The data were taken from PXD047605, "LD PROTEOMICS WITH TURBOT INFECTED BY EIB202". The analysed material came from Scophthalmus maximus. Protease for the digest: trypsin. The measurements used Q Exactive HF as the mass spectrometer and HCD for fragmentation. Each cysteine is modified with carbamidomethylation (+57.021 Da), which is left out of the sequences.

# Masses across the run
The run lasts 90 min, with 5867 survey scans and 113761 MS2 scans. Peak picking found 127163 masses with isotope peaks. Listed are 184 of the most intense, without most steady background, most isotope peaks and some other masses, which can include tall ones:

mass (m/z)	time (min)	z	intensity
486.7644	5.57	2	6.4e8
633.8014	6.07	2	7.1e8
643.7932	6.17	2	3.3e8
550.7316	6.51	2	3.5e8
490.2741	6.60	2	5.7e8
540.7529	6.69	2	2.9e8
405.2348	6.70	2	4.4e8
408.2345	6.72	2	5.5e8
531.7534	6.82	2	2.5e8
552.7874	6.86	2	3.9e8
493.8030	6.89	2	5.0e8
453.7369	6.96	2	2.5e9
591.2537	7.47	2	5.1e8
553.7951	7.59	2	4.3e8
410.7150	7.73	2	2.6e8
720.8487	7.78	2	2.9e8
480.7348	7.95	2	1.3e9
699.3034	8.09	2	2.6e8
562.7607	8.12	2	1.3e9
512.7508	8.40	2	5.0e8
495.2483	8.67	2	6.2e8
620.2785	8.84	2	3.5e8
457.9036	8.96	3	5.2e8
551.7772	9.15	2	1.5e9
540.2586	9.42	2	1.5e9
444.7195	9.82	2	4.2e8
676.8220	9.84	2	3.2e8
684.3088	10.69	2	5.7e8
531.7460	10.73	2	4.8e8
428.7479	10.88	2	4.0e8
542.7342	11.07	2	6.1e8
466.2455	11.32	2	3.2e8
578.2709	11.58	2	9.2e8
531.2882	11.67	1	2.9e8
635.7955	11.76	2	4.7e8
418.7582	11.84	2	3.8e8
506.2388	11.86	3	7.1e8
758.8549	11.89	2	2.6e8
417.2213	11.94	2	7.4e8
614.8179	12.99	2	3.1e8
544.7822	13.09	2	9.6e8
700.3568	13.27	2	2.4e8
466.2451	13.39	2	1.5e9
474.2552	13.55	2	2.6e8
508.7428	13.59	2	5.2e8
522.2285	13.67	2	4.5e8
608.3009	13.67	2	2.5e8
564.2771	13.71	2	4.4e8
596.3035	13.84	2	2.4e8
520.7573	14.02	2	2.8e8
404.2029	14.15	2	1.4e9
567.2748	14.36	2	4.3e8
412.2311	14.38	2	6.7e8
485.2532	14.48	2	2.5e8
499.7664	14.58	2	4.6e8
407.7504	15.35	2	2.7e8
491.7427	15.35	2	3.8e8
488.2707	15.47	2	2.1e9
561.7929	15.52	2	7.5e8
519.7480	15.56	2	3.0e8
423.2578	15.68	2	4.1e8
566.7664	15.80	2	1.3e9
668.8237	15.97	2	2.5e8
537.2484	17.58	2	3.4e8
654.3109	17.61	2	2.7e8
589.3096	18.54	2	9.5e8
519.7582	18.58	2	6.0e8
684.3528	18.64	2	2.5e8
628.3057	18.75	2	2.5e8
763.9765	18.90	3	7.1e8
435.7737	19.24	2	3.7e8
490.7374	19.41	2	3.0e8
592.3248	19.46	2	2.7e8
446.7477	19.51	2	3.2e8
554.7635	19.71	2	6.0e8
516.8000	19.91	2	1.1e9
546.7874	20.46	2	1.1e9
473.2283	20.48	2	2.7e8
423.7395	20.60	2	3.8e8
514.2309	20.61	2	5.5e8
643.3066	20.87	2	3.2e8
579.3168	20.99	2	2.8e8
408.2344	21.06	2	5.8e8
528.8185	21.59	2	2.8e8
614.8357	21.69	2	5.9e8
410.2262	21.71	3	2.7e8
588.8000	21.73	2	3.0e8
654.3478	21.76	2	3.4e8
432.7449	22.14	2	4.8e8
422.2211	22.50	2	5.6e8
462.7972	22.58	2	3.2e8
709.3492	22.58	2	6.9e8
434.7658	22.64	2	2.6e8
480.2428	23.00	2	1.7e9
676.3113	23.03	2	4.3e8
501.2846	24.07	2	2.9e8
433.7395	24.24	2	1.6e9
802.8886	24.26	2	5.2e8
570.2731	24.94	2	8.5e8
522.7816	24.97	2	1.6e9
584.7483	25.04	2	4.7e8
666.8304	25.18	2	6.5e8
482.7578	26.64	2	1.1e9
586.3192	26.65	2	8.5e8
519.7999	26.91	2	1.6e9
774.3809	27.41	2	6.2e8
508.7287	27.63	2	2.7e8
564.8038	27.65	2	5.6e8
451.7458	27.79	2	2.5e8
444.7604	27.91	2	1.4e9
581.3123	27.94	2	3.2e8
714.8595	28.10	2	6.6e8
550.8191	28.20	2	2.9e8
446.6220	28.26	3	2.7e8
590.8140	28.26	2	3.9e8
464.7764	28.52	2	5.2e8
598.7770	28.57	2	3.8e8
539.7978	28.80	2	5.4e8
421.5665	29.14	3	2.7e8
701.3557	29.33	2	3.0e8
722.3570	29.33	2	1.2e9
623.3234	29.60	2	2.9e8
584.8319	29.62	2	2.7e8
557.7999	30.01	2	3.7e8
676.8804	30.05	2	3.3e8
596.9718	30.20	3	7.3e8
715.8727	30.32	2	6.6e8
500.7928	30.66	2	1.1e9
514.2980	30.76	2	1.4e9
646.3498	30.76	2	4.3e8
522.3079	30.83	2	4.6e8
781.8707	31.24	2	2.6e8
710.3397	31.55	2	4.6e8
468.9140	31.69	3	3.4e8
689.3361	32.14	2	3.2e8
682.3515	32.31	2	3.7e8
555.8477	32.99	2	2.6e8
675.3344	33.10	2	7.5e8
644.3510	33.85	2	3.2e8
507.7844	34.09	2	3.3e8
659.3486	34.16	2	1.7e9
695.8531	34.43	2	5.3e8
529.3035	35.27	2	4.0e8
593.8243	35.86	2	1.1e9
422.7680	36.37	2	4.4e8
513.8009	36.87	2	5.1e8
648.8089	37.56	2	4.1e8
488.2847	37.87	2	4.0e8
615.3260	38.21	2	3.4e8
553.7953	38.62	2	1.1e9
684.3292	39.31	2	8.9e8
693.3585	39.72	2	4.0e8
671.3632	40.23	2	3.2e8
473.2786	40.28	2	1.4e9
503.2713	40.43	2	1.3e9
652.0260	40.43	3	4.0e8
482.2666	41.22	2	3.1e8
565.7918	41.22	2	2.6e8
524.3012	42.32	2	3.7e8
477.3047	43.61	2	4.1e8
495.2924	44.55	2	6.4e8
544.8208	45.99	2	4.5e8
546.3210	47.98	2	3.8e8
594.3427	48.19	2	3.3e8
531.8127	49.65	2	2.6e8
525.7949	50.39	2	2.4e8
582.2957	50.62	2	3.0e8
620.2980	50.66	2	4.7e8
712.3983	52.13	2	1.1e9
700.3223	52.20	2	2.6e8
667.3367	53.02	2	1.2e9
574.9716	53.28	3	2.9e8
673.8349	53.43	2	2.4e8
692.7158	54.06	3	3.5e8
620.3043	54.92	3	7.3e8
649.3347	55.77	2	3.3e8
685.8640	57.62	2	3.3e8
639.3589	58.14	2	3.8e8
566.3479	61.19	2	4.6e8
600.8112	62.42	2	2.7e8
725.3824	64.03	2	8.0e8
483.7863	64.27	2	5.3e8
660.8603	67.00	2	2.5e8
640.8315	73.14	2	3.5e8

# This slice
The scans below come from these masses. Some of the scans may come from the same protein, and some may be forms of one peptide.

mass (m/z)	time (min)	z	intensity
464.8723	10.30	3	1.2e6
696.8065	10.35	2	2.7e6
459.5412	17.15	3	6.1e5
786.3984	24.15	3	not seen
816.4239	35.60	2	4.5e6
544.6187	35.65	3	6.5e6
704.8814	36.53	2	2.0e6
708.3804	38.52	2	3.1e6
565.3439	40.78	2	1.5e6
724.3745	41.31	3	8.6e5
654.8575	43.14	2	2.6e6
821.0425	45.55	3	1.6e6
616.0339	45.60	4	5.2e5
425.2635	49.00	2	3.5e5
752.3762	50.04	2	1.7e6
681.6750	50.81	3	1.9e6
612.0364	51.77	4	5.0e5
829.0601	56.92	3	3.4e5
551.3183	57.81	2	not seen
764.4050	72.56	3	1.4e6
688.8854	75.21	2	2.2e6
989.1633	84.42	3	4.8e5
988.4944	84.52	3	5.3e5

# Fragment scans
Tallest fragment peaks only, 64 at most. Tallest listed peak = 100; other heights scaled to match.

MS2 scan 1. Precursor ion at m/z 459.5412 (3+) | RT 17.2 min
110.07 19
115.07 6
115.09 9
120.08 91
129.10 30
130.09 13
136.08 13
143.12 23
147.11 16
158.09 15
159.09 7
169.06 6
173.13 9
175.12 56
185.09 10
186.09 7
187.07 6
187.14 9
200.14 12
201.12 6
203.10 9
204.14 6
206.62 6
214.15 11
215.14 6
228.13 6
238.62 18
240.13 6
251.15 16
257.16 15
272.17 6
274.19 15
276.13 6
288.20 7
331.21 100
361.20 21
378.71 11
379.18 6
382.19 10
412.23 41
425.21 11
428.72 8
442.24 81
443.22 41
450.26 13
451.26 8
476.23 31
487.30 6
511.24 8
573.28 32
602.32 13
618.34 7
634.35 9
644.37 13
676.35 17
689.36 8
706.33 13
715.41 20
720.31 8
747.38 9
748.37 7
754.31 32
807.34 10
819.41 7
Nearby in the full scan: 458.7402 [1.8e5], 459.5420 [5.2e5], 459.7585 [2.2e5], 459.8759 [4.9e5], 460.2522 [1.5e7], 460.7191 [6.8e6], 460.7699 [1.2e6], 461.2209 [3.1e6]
Match: HLMEQDFPGM[+15.9949]R, probability 99%
Assignments:
110.07  immonium H
120.08  immonium F
158.09  y1-NH3
175.12  y1
206.62  y4-CH4SO²⁺
238.62  y4²⁺
251.15  b2
379.18  y3
382.19  b3
412.23  y4-CH4SO
476.23  y4
511.24  b4
720.31  y6-H2O
754.31  b6

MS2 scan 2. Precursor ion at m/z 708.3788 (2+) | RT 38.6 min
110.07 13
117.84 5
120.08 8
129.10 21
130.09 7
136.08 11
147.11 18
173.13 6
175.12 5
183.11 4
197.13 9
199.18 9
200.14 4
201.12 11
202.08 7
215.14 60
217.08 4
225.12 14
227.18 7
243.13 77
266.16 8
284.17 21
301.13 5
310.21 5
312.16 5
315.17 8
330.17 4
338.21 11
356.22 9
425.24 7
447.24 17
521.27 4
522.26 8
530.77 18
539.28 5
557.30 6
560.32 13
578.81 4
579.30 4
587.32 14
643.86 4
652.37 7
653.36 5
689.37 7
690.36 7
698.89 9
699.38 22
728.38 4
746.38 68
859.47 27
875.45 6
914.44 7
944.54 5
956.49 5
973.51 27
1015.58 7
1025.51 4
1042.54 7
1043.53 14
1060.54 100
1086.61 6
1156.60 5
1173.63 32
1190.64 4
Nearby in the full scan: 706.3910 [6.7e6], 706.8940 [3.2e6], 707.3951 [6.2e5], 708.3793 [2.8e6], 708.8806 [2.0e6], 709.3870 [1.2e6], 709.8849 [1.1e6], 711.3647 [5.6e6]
Match: ELISNLGEIYHK, probability 99%
Assignments:
110.07  immonium H
129.10  y1-H2O
130.09  y1-NH3
136.08  immonium Y
147.11  y1
173.13  internal IS-CO
183.11  internal IS-H2O
199.18  internal LI-CO
201.12  internal IS
202.08  internal SN
215.14  a2
225.12  b2-H2O
227.18  internal LI
243.13  b2
266.16  y2-H2O
284.17  y2
301.13  internal YH
315.17  internal ISN
338.21  b3-H2O
356.22  b3
425.24  b4-H2O
447.24  y3
522.26  y9-NH3²⁺
530.77  y9²⁺
539.28  b5-H2O
557.30  b5
560.32  y4
578.81  y10-NH3²⁺
587.32  y10²⁺
643.86  y11²⁺
689.37  y5
699.38  p-H2O²⁺
746.38  y6
859.47  y7
956.49  y8-NH3
973.51  y8
1042.54  y9-H2O
1060.54  y9
1156.60  y10-NH3
1173.63  y10

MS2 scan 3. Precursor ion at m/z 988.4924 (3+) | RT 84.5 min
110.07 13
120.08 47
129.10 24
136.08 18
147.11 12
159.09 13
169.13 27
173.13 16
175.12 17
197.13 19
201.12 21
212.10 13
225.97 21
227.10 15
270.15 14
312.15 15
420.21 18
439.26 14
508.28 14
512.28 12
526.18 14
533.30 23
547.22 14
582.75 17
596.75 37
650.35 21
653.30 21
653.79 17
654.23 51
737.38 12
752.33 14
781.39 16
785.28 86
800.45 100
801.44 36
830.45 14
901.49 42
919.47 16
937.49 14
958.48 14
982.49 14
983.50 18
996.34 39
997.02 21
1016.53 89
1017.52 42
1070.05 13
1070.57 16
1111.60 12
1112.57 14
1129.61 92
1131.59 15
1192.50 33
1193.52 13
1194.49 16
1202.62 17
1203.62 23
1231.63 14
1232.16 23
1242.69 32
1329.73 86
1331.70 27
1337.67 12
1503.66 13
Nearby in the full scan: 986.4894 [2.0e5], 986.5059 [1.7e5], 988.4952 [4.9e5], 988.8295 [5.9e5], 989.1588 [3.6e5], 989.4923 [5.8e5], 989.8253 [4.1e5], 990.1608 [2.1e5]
Match: FM[+15.9949]CAQMPNPVLESISIIDTPGILSGEK, probability 98%
Assignments:
120.08  immonium F
129.10  y1-H2O
147.11  y1
169.13  internal PV-CO
173.13  internal SI-CO
197.13  internal PV
201.12  internal SI
212.10  internal PN
420.21  y4
439.26  internal PVLE
526.18  b4
533.30  y5
654.23  b5
785.28  b6
800.45  y8
901.49  y9
982.49  p-H2O³⁺
1016.53  y10
1111.60  y11-H2O
1112.57  y11-NH3
1129.61  y11
1192.50  b10
1242.69  y12
1329.73  y13
1503.66  b13-H2O

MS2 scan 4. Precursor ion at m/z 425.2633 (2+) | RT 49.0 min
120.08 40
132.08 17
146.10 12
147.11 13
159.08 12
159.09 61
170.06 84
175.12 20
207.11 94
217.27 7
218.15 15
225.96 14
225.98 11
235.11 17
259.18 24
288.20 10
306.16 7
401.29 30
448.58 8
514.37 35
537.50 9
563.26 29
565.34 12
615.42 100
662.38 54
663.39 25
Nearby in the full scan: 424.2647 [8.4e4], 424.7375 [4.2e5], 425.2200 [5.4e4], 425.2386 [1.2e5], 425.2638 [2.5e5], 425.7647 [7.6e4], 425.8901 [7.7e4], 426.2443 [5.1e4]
Match: SFTLLIR, probability 99%
Assignments:
120.08  immonium F
175.12  y1
207.11  a2
235.11  b2
288.20  y2
401.29  y3
514.37  y4
615.42  y5

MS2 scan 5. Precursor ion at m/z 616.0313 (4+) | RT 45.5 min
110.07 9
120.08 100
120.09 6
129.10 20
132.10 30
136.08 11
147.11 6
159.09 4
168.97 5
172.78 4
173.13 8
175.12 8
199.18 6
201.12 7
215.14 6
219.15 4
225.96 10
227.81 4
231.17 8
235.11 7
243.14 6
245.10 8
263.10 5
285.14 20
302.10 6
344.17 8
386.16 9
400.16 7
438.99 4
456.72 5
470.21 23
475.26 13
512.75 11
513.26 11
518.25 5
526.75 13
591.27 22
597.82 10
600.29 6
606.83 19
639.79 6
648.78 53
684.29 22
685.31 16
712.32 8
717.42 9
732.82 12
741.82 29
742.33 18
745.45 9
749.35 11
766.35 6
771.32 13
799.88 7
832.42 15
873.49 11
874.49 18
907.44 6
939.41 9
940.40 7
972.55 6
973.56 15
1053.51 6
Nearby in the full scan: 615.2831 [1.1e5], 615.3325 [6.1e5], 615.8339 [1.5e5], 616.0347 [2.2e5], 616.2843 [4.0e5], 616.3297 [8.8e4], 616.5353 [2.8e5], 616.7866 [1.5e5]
Match: FHDFHSPALEDADFDNKPM[+15.9949]VL, probability 95%; or FHDFHSPALEDADFDNKP[+15.9949]MVL, probability 5%
Too few site-determining ions to place the modification firmly.
Assignments (best match):
110.07  immonium H
120.08  immonium F
132.10  y1
231.17  y2
235.11  internal DF-CO
245.10  internal PM[+15.9949]
263.10  internal DF
285.14  b2
302.10  internal DAD
344.17  internal PM[+15.9949]V
386.16  b6²⁺
400.16  b3
470.21  b8²⁺
475.26  y4
526.75  b9²⁺
591.27  b10²⁺
639.79  b11-H2O²⁺
648.78  b11²⁺
684.29  b5
732.82  b13-H2O²⁺
741.82  b13²⁺
771.32  b6
832.42  y7
939.41  b8

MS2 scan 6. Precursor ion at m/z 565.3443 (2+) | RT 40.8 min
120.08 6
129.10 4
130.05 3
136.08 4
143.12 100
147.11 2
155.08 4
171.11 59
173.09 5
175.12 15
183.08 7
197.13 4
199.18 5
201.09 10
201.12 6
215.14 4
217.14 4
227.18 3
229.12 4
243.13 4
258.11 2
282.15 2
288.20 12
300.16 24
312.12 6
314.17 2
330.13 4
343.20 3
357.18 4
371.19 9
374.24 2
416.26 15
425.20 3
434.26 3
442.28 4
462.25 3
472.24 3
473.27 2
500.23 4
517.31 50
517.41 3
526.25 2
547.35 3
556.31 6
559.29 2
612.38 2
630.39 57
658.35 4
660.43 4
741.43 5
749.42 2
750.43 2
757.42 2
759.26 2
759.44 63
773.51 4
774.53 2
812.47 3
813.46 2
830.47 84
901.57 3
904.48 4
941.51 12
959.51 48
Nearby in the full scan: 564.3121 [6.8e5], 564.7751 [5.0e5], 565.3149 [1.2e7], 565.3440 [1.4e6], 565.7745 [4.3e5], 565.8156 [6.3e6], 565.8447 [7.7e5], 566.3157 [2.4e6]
Match: VEQLIISSIK, probability 90%
Assignments:
129.10  y1-H2O
147.11  y1
201.12  a2
229.12  b2
357.18  b3
434.26  y4
442.28  y8-H2O²⁺
547.35  y5
660.43  y6
773.51  y7
901.57  y8

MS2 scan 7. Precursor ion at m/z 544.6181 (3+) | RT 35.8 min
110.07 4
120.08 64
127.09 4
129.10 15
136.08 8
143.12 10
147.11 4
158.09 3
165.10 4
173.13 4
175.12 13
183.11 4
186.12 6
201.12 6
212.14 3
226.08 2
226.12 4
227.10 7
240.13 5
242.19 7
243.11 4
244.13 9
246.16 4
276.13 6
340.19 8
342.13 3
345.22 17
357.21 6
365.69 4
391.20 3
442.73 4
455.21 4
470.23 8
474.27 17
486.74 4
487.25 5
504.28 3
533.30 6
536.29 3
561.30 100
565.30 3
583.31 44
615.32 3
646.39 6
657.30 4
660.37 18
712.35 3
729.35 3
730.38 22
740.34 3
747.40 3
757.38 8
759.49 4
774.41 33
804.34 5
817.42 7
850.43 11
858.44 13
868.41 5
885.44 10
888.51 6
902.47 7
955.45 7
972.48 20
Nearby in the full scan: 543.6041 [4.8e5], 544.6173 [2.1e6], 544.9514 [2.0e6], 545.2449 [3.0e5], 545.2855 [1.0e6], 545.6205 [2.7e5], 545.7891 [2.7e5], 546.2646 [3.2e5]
Match: KDPELFQNVSEGLR, probability 99%
Assignments:
120.08  immonium F
158.09  y1-NH3
175.12  y1
226.12  b2-H2O
227.10  b2-NH3
243.11  internal QN
244.13  b2
276.13  internal FQ
340.19  internal PEL
342.13  internal DPE
345.22  y3
365.69  b6²⁺
442.73  y8-H2O²⁺
455.21  internal DPEL
470.23  b4
474.27  y4
486.74  b8²⁺
487.25  internal PELF
561.30  y5
565.30  b5-H2O
583.31  b5
615.32  internal PELFQ
660.37  y6
730.38  b6
757.38  y7-NH3
774.41  y7
858.44  b7
885.44  y8-NH3
902.47  y8
955.45  b8-NH3
972.48  b8

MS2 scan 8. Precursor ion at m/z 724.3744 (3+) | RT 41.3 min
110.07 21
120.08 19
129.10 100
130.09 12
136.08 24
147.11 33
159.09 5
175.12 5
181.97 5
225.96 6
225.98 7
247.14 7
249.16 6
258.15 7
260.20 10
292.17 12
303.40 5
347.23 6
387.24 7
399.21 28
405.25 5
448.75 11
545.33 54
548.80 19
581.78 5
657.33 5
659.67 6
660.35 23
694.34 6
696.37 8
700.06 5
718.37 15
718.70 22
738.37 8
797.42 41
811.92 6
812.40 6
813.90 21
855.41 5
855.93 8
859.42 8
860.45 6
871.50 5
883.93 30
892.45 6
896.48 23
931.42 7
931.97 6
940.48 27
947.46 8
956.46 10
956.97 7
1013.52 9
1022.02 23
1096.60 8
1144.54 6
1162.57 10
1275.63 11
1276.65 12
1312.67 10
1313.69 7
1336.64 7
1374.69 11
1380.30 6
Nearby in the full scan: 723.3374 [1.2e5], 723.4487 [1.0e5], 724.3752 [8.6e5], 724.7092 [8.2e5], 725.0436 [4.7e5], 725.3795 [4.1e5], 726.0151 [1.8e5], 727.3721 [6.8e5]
Match: KYLGSFYTDSLVHDPTSLK, probability 99%
Assignments:
110.07  immonium H
120.08  immonium F
129.10  y1-H2O
130.09  y1-NH3
136.08  immonium Y
147.11  y1
258.15  internal LGS
260.20  y2
292.17  b2
347.23  y3
399.21  y7²⁺
405.25  b3
448.75  y8²⁺
545.33  y5
548.80  y10²⁺
581.78  b10²⁺
660.35  y6
696.37  b6
718.37  p-H2O³⁺
718.70  p-NH3³⁺
738.37  y13²⁺
797.42  y7
813.90  b14²⁺
883.93  y16²⁺
896.48  y8
940.48  y17²⁺
956.46  b17²⁺
1096.60  y10
1144.54  b10-H2O
1275.63  b11
1312.67  y12
1374.69  b12

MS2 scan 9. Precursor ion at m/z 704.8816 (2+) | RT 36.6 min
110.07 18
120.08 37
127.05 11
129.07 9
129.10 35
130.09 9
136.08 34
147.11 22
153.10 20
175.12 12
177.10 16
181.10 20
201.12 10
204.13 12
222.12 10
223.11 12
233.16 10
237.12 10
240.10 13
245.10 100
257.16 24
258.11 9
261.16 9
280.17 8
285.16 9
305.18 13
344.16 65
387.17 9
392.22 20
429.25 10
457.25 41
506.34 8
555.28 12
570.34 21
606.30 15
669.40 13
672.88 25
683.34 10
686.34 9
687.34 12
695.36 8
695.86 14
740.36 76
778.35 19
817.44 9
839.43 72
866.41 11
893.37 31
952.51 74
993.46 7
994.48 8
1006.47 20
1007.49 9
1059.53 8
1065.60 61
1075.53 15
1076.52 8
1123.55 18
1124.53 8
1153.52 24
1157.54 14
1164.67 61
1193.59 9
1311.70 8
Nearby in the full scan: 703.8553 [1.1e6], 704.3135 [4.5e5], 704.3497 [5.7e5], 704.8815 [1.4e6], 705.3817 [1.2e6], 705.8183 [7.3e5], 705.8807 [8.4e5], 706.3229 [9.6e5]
Match: PM[+15.9949]VLLVGQYSTGK, probability 98%
Assignments:
129.10  y1-H2O
130.09  y1-NH3
136.08  immonium Y
147.11  y1
181.10  b2-CH4SO
204.13  y2
245.10  b2
280.17  b3-CH4SO
305.18  y3
344.16  b3
392.22  y4
429.25  a4
457.25  b4
506.34  b5-CH4SO
555.28  y5
570.34  b5
669.40  b6
672.88  p-CH4SO²⁺
683.34  y6
740.36  y7
839.43  y8
952.51  y9
1065.60  y10
1164.67  y11
1311.70  y12

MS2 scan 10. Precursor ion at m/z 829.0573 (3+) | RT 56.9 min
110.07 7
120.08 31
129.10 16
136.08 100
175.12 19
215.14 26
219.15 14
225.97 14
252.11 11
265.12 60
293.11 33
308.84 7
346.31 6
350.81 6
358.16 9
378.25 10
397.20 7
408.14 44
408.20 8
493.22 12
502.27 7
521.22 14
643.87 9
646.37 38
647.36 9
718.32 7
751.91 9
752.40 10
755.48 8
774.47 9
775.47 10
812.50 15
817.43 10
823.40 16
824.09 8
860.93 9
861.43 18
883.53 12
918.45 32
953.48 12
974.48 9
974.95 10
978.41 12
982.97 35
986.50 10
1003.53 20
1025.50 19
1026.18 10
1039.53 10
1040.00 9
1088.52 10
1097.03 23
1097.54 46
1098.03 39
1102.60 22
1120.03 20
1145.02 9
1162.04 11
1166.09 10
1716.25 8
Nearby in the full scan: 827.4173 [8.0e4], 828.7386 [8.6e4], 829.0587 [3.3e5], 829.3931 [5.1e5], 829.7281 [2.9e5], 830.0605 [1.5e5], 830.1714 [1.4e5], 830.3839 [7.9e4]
Match: YEDLEDSMTDALVNDKPQFVR, probability 99%
Assignments:
120.08  immonium F
136.08  immonium Y
175.12  y1
265.12  a2
293.11  b2
358.16  internal EDL
408.14  b3
502.27  y8²⁺
521.22  b4
643.87  y11²⁺
646.37  y5
751.91  y13²⁺
774.47  y6
817.43  y14²⁺
860.93  y15²⁺
861.43  y15²⁺ M+1
918.45  y16²⁺
974.48  y17-NH3²⁺
982.97  y17²⁺
986.50  y8-NH3
1003.53  y8
1039.53  y18²⁺
1088.52  y19-NH3²⁺
1097.03  y19²⁺
1097.54  y19²⁺ M+1
1102.60  y9

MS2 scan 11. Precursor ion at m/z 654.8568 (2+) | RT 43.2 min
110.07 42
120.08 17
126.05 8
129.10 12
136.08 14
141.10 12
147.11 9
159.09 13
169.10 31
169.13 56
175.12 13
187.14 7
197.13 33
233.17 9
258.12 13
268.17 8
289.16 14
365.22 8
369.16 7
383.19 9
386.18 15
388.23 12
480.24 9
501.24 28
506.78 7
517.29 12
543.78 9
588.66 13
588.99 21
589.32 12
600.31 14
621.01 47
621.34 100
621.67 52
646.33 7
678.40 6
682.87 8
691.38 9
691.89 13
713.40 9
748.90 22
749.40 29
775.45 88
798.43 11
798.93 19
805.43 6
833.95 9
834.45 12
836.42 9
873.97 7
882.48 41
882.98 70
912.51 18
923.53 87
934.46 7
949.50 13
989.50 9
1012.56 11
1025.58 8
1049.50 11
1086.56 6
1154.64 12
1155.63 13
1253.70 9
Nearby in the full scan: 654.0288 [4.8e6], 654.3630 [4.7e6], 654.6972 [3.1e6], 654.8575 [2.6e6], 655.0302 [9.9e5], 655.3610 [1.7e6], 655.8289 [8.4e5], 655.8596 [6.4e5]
Match: WAQPLLVPDNR, probability 99%
Assignments:
159.09  immonium W
175.12  y1
258.12  b2
289.16  y2
369.16  b3-NH3
386.18  b3
501.24  y4
517.29  y9-H2O²⁺
600.31  y5
713.40  y6
923.53  y8

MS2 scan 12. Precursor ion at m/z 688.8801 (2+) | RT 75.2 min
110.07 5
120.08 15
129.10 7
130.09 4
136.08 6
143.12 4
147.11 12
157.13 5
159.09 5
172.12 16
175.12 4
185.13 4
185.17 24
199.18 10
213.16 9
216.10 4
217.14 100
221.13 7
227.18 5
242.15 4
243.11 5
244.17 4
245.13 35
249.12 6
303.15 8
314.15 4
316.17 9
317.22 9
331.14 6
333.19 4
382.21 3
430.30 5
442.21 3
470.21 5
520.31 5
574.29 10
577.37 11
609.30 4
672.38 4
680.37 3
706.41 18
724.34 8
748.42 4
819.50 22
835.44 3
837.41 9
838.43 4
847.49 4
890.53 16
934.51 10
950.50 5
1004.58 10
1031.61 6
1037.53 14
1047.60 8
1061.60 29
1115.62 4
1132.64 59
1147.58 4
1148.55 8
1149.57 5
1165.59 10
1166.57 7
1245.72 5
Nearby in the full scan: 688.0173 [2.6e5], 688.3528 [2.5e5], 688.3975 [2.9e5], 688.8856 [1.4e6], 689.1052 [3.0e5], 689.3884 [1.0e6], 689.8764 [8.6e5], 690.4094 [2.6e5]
Match: MLAGNALEFLGLK, probability 90%
Assignments:
120.08  immonium F
129.10  y1-H2O
130.09  y1-NH3
147.11  y1
157.13  internal LA-CO
185.13  internal LA
217.14  a2
242.15  internal LAG
243.11  internal AGN
245.13  b2
314.15  internal AGNA
316.17  b3
317.22  y3
430.30  y4
470.21  b5-NH3
577.37  y5
680.37  p-NH3²⁺
706.41  y6
819.50  y7
890.53  y8
1004.58  y9
1061.60  y10
1115.62  y11-NH3
1132.64  y11
1245.72  y12

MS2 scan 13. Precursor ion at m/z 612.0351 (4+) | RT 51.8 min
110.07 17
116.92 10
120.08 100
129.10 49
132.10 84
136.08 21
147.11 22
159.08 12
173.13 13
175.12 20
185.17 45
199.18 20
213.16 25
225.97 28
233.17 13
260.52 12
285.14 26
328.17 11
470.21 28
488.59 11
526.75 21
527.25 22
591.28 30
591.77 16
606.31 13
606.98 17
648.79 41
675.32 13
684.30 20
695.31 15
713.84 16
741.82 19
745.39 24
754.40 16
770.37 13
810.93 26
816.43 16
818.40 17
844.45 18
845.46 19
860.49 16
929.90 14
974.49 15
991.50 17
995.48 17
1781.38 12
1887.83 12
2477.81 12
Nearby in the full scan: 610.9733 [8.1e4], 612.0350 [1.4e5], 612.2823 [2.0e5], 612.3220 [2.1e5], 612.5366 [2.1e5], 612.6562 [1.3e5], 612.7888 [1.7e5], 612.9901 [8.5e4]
Relative to scan 5, the neutral mass is about 15.98 Da lighter. Recurring here: that scan's b2, b5, b8²⁺, b9²⁺, b10²⁺, b11²⁺, b13²⁺ and y1. Shifted by that mass: scan 5's y7 to 816.43.
Match: FHDFHSPALEDADFDNKPMVL, probability 99%
Assignments:
110.07  immonium H
120.08  immonium F
132.10  y1
213.16  y2-H2O
285.14  b2
328.17  internal PMV
470.21  b8²⁺
526.75  b9²⁺
527.25  b9²⁺ M+1
591.28  b10²⁺
648.79  b11²⁺
684.30  b5
695.31  b18³⁺
741.82  b13²⁺
816.43  y7
929.90  b16²⁺

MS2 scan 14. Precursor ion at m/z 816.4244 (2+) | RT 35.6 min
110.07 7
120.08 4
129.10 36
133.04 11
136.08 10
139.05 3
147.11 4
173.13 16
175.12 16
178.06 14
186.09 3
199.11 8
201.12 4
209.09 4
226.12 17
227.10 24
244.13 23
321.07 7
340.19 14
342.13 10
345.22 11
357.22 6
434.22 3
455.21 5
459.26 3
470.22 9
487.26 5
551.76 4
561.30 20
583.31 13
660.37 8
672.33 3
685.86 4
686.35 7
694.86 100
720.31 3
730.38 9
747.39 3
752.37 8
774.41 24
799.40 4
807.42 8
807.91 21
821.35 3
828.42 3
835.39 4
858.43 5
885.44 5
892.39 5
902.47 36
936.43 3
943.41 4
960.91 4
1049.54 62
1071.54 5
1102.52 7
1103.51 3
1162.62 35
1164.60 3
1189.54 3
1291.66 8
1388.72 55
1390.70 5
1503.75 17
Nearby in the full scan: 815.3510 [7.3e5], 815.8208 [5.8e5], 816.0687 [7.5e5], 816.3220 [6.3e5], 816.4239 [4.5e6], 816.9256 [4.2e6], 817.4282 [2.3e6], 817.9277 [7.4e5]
The same neutral mass as scan 7, at another charge and at about the same time. Shared peaks include that scan's b6, b7, y1, y3, y5, y6, y7 and y8.
Match: KDPELFQNVSEGLR, probability 99%
Assignments:
120.08  immonium F
175.12  y1
226.12  b2-H2O
227.10  b2-NH3
244.13  b2
340.19  internal PEL
342.13  internal DPE
345.22  y3
455.21  internal DPEL
470.22  b4
487.26  internal PELF
561.30  y5
583.31  b5
660.37  y6
685.86  y12-H2O²⁺
686.35  y12-NH3²⁺
694.86  y12²⁺
730.38  b6
752.37  y13²⁺
774.41  y7
807.42  p-H2O²⁺
807.91  p-NH3²⁺
858.43  b7
885.44  y8-NH3
902.47  y8
1049.54  y9
1071.54  b9
1162.62  y10
1291.66  y11
1388.72  y12
1503.75  y13

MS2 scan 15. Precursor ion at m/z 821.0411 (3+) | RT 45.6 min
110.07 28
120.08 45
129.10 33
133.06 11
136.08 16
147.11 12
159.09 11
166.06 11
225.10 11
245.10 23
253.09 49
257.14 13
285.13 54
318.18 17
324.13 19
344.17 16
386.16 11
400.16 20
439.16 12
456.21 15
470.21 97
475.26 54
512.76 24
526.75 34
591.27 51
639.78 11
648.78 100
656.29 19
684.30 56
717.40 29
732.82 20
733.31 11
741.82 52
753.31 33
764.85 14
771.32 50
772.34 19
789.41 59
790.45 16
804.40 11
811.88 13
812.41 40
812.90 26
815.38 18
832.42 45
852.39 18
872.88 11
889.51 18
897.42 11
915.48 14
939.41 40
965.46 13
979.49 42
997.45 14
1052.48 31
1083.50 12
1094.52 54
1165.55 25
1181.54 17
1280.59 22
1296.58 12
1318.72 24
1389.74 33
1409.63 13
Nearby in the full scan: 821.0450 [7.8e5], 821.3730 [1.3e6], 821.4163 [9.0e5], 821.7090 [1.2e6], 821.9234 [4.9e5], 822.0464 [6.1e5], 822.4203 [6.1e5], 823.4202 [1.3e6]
The same neutral mass as scan 5, at another charge and at about the same time. Recurring here: scan 5's b8, b8²⁺, b9²⁺, b10²⁺, b11²⁺, b13²⁺, y4 and y7.
Match: FHDFHSPALEDADFDNKPM[+15.9949]VL, probability 95%
Assignments:
110.07  immonium H
120.08  immonium F
225.10  internal HS
245.10  internal PM[+15.9949]
253.09  internal HD
257.14  a2
285.13  b2
344.17  internal PM[+15.9949]V
386.16  b6²⁺
400.16  b3
470.21  b8²⁺
475.26  y4
526.75  b9²⁺
591.27  b10²⁺
639.78  b11-H2O²⁺
648.78  b11²⁺
656.29  a5
684.30  b5
717.40  y6
732.82  b13-H2O²⁺
741.82  b13²⁺
753.31  b6-H2O
771.32  b6
832.42  y7
872.88  b15²⁺
939.41  b8
979.49  y8
1052.48  b9
1094.52  y9
1165.55  y10
1181.54  b10
1280.59  y11
1296.58  b11
1409.63  y12

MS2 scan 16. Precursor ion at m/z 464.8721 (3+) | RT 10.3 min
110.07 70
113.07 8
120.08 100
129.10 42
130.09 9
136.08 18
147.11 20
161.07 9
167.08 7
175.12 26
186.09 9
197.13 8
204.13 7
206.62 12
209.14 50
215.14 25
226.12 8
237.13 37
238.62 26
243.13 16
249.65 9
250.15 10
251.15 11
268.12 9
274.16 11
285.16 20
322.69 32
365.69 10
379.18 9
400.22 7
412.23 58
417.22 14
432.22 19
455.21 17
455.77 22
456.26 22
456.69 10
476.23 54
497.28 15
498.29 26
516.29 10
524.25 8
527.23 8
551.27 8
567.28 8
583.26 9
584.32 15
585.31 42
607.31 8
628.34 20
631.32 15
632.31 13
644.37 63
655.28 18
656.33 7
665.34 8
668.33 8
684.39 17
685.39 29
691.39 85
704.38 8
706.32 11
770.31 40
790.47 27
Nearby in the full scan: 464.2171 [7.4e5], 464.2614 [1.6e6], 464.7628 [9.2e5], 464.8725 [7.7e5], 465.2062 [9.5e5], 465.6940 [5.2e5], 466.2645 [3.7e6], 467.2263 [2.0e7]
Relative to scan 1, this peptide measures about 15.99 Da heavier. The peaks in common include scan 1's b2, y1, y3, y4 and y4²⁺. Shifted by that mass: scan 1's b4 to 527.23, b6 to 770.31.
Match: HLM[+15.9949]EQDFPGM[+15.9949]R, probability 99%
Assignments:
110.07  immonium H
120.08  immonium F
175.12  y1
206.62  y4-CH4SO²⁺
238.62  y4²⁺
251.15  b2
379.18  y3
412.23  y4-CH4SO
476.23  y4
527.23  b4
655.28  b5
706.32  b6-CH4SO
770.31  b6

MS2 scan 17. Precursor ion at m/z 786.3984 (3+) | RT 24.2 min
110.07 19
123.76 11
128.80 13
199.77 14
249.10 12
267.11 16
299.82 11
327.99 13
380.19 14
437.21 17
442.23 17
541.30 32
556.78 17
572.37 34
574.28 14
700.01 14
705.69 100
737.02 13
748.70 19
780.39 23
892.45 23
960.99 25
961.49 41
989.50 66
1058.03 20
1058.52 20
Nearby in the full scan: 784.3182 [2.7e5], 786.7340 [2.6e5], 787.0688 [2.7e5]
Match: IEHGHAVRPDLCAIDNSISPR, probability 90%
Assignments:
110.07  immonium H
249.10  internal EH-H2O
267.11  internal EH
380.19  b3
437.21  b4
442.23  b8-NH3²⁺
541.30  y5-H2O
556.78  b10²⁺
574.28  b5
705.69  y19³⁺
748.70  y20³⁺
780.39  p-H2O³⁺
892.45  y16²⁺
960.99  y17²⁺
961.49  y17²⁺ M+1
989.50  y18²⁺
1058.03  y19²⁺

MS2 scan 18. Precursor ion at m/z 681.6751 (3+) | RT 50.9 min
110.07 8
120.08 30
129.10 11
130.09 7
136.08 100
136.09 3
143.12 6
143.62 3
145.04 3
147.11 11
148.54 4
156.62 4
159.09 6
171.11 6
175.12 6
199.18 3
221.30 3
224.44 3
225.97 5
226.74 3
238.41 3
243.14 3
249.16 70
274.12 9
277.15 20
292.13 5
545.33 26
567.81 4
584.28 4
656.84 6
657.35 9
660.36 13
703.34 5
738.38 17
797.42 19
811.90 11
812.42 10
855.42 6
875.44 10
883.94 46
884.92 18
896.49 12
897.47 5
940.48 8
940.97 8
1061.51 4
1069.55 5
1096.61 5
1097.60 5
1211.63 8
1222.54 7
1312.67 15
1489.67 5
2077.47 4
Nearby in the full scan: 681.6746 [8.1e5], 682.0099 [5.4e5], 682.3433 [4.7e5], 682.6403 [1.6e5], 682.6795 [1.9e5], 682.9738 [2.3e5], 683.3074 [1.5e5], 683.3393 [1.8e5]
Against scan 8, this peptide measures about 128.10 Da lighter. The peaks in common include that scan's y6, y7, y8, y10, y12, y13²⁺, y16²⁺ and y17²⁺. Moved by the same mass: scan 8's b3 to 277.15 (b2 here).
Match: YLGSFYTDSLVHDPTSLK, probability 99%
Assignments:
110.07  immonium H
120.08  immonium F
129.10  y1-H2O
130.09  y1-NH3
136.08  immonium Y
143.12  internal LG-CO
147.11  y1
171.11  internal LG
249.16  a2
274.12  internal GSF-H2O
277.15  b2
292.13  internal GSF
545.33  y5
656.84  y12²⁺
660.36  y6
738.38  y13²⁺
797.42  y7
811.90  y14²⁺
855.42  y15²⁺
883.94  y16²⁺
896.49  y8
940.48  y17²⁺
1096.61  y10
1211.63  y11
1312.67  y12

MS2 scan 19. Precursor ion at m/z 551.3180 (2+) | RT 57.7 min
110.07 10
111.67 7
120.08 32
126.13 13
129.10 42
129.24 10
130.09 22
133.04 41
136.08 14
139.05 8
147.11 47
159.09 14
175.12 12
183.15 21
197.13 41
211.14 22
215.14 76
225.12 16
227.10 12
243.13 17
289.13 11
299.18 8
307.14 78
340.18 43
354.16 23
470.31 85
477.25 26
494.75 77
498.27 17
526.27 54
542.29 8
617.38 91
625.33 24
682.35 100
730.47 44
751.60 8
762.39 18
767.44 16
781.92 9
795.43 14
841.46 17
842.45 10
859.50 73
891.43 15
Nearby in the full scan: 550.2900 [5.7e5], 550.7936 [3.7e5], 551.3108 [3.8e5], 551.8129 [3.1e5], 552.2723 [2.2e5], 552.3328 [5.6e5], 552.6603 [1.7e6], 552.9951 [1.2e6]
Match: EIEIFPVVR, probability 90%
Assignments:
120.08  immonium F
175.12  y1
215.14  a2
225.12  b2-H2O
243.13  b2
354.16  b3-H2O
470.31  y4
617.38  y5
730.47  y6
859.50  y7

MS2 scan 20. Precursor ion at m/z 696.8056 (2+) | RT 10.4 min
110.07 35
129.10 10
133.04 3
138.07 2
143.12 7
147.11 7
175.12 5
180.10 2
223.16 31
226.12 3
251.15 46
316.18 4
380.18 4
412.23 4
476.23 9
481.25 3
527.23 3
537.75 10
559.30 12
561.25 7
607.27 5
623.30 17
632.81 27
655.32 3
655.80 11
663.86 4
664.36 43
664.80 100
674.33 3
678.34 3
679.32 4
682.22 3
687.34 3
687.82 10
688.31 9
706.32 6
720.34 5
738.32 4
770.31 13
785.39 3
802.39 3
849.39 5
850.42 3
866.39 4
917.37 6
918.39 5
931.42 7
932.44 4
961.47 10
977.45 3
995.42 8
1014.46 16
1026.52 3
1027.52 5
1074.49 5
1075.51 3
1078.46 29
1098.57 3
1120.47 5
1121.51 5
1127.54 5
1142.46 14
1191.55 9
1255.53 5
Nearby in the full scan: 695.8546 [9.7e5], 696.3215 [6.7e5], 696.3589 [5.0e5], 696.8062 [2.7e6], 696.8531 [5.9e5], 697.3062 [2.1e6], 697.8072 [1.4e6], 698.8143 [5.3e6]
Same neutral mass as scan 16, in a different charge state and at about the same time. Recurring here: scan 16's b2, b6, y1 and y4.
Match: HLM[+15.9949]EQDFPGM[+15.9949]R, probability 99%
Assignments:
110.07  immonium H
175.12  y1
223.16  a2
251.15  b2
380.18  b3-H2O
412.23  y4-CH4SO
476.23  y4
559.30  y5-CH4SO
623.30  y5
664.80  p-CH4SO²⁺
674.33  y6-CH4SO
706.32  b6-CH4SO
738.32  y6
770.31  b6
802.39  y7-CH4SO
866.39  y7
917.37  b7
931.42  y8-CH4SO
995.42  y8
1078.46  y9-CH4SO
1142.46  y9
1191.55  y10-CH4SO
1255.53  y10

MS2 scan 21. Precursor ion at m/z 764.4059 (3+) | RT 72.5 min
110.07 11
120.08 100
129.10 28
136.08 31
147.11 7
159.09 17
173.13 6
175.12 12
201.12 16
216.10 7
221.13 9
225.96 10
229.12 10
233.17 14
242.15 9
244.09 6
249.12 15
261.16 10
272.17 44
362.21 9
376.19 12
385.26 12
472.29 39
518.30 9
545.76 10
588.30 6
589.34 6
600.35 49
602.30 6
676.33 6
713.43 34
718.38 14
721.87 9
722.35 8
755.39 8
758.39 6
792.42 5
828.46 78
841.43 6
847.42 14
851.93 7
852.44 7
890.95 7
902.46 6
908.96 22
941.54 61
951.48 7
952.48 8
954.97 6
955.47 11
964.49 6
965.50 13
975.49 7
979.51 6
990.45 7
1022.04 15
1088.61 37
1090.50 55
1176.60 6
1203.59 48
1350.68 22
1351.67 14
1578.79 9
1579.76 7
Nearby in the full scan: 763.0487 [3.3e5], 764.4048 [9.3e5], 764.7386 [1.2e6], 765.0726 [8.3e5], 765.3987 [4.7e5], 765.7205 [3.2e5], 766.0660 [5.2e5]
Match: KLFEAEEQDLFLDIQSLPR, probability 99%
Assignments:
120.08  immonium F
173.13  internal SL-CO
175.12  y1
201.12  internal SL
216.10  internal QS
229.12  internal DL
233.17  internal LF-CO
242.15  internal IQ
244.09  internal QD
261.16  internal LF
272.17  y2
376.19  internal DLF
385.26  y3
472.29  y4
518.30  b4
545.76  b9²⁺
589.34  b5
600.35  y5
602.30  b10²⁺
713.43  y6
718.38  b6
758.39  p-H2O³⁺
828.46  y7
847.42  b7
851.93  y14²⁺
941.54  y8
975.49  b8
1088.61  y9
1090.50  b9
1203.59  b10
1350.68  b11
1578.79  b13

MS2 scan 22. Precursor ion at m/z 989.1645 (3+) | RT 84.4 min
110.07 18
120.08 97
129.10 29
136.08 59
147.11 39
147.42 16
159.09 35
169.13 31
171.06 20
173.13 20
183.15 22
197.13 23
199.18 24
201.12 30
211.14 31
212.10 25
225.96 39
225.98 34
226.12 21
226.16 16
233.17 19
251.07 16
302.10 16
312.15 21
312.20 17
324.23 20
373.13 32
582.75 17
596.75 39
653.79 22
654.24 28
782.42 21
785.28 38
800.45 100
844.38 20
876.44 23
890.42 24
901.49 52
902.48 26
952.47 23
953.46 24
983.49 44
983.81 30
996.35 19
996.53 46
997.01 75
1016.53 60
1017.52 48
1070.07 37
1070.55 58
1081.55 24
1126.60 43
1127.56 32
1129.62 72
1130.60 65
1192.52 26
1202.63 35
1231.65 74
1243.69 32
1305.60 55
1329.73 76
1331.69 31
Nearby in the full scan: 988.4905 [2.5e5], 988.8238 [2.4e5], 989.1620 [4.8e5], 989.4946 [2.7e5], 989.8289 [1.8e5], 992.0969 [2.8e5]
Match: FM[+15.9949]CAQMPNPVLESISIIDTPGILSGEK with an M+2 precursor, probability 75%; or FMCAQM[+15.9949]PNPVLESISIIDTPGILSGEK with an M+2 precursor, probability 15%
Too few site-determining ions to place the modification firmly.
Assignments (best match):
120.08  immonium F
129.10  y1-H2O
147.11  y1
654.24  b5
785.28  b6
800.45  y8
901.49  y9
1016.53  y10
1129.62  y11
1305.60  b11
1329.73  y13

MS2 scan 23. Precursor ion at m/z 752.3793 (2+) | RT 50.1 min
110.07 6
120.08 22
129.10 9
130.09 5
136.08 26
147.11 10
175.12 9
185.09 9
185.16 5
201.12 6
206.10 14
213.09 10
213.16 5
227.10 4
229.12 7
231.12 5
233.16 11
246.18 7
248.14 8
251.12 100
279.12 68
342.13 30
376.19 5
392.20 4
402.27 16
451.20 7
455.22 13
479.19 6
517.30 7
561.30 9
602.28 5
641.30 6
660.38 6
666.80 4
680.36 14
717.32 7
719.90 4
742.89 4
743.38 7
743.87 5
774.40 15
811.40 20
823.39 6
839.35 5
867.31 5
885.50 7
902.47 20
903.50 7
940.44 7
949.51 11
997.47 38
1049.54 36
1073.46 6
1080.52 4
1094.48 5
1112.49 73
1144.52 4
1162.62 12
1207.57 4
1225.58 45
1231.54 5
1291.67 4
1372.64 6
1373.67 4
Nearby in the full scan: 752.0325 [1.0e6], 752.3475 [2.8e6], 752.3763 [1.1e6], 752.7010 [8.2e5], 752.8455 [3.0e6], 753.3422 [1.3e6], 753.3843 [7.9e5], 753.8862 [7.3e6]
Relative to scan 7, this peptide measures about 128.09 Da lighter. Shared peaks include scan 7's y1, y5, y6, y7 and y8. Moved by the same mass: that scan's b4 to 342.13 (b3 here), b5 to 455.22 (b4 here), b6 to 602.28 (b5 here).
Match: DPELFQNVSEGLR, probability 99%
Assignments:
120.08  immonium F
175.12  y1
185.09  a2
213.09  b2
342.13  b3
455.22  b4
561.30  y5
602.28  b5
660.38  y6
743.38  p-H2O²⁺
743.87  p-NH3²⁺
774.40  y7
902.47  y8
1049.54  y9
1162.62  y10
1291.67  y11
Probable co-eluting peptide: MFIDGEMYDGVVK (2+, m/z 752.34): y1 147.11, y2 246.18, b2 279.12, b3 392.20, y4 402.27, y5 517.30, y6 680.36, y7 811.40, y8 940.44, y9 997.47, y10 1112.49, y11 1225.58, y12 1372.64

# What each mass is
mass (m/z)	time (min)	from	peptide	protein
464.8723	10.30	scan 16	HLM[+15.9949]EQDFPGM[+15.9949]R	ehd1a
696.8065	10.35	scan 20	HLM[+15.9949]EQDFPGM[+15.9949]R	ehd1a
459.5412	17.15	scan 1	HLMEQDFPGM[+15.9949]R	ehd1a
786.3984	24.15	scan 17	IEHGHAVRPDLCAIDNSISPR	ACMSD
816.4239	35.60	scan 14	KDPELFQNVSEGLR	ehd1a
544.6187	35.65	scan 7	KDPELFQNVSEGLR	ehd1a
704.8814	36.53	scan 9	PM[+15.9949]VLLVGQYSTGK	ehd1a
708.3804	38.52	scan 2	ELISNLGEIYHK	ehd1a
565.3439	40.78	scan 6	VEQLIISSIK	Inositol-1-monophosphatase (A0A8D3BBA5)
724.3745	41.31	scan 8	KYLGSFYTDSLVHDPTSLK	ACMSD
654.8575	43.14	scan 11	WAQPLLVPDNR	ehd1a
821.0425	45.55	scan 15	FHDFHSPALEDADFDNKPM[+15.9949]VL	ehd1a
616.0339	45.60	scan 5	FHDFHSPALEDADFDNKPM[+15.9949]VL (site uncertain)	ehd1a
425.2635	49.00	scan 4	SFTLLIR	carbonic anhydrase (A0A6A4S162)
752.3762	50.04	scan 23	DPELFQNVSEGLR	ehd1a
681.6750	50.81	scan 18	YLGSFYTDSLVHDPTSLK	ACMSD
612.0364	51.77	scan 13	FHDFHSPALEDADFDNKPMVL	ehd1a
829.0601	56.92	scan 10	YEDLEDSMTDALVNDKPQFVR	carbonic anhydrase (A0A6A4S162)
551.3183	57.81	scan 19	EIEIFPVVR	Inositol-1-monophosphatase (A0A8D3BBA5)
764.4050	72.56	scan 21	KLFEAEEQDLFLDIQSLPR	ehd1a
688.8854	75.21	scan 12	MLAGNALEFLGLK	ACMSD
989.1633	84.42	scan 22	FM[+15.9949]CAQMPNPVLESISIIDTPGILSGEK with an M+2 precursor (site uncertain)	ehd1a
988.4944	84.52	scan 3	FM[+15.9949]CAQMPNPVLESISIIDTPGILSGEK	ehd1a

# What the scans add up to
- Scans 1, 2, 3, 5, 7, 9, 11, 13, 14, 15, 16, 20, 21, 22 and 23: 9 peptides of EH domain-containing protein 1 (ehd1a, A0A8D3EA48). These scans cover residues 12-25, 41-70, 76-86, 135-161, 257-286 and 329-340 of its 536 residues.
- Scans 4 and 10: 2 peptides of carbonic anhydrase (F2P81_022251, A0A6A4S162). These scans cover residues 605-625 and 834-840 of its 2465 residues.
- Scans 6 and 19: 2 peptides of Inositol-1-monophosphatase (LOC118287136, A0A8D3BBA5). These scans cover residues 50-59 and 265-273 of its 281 residues.
- Scans 8, 12, 17 and 18: 4 peptides of 2-amino-3-carboxymuconate-6-semialdehyde decarboxylase (ACMSD, A0A8D2ZTY8). These scans cover residues 236-275 and 319-331 of its 336 residues.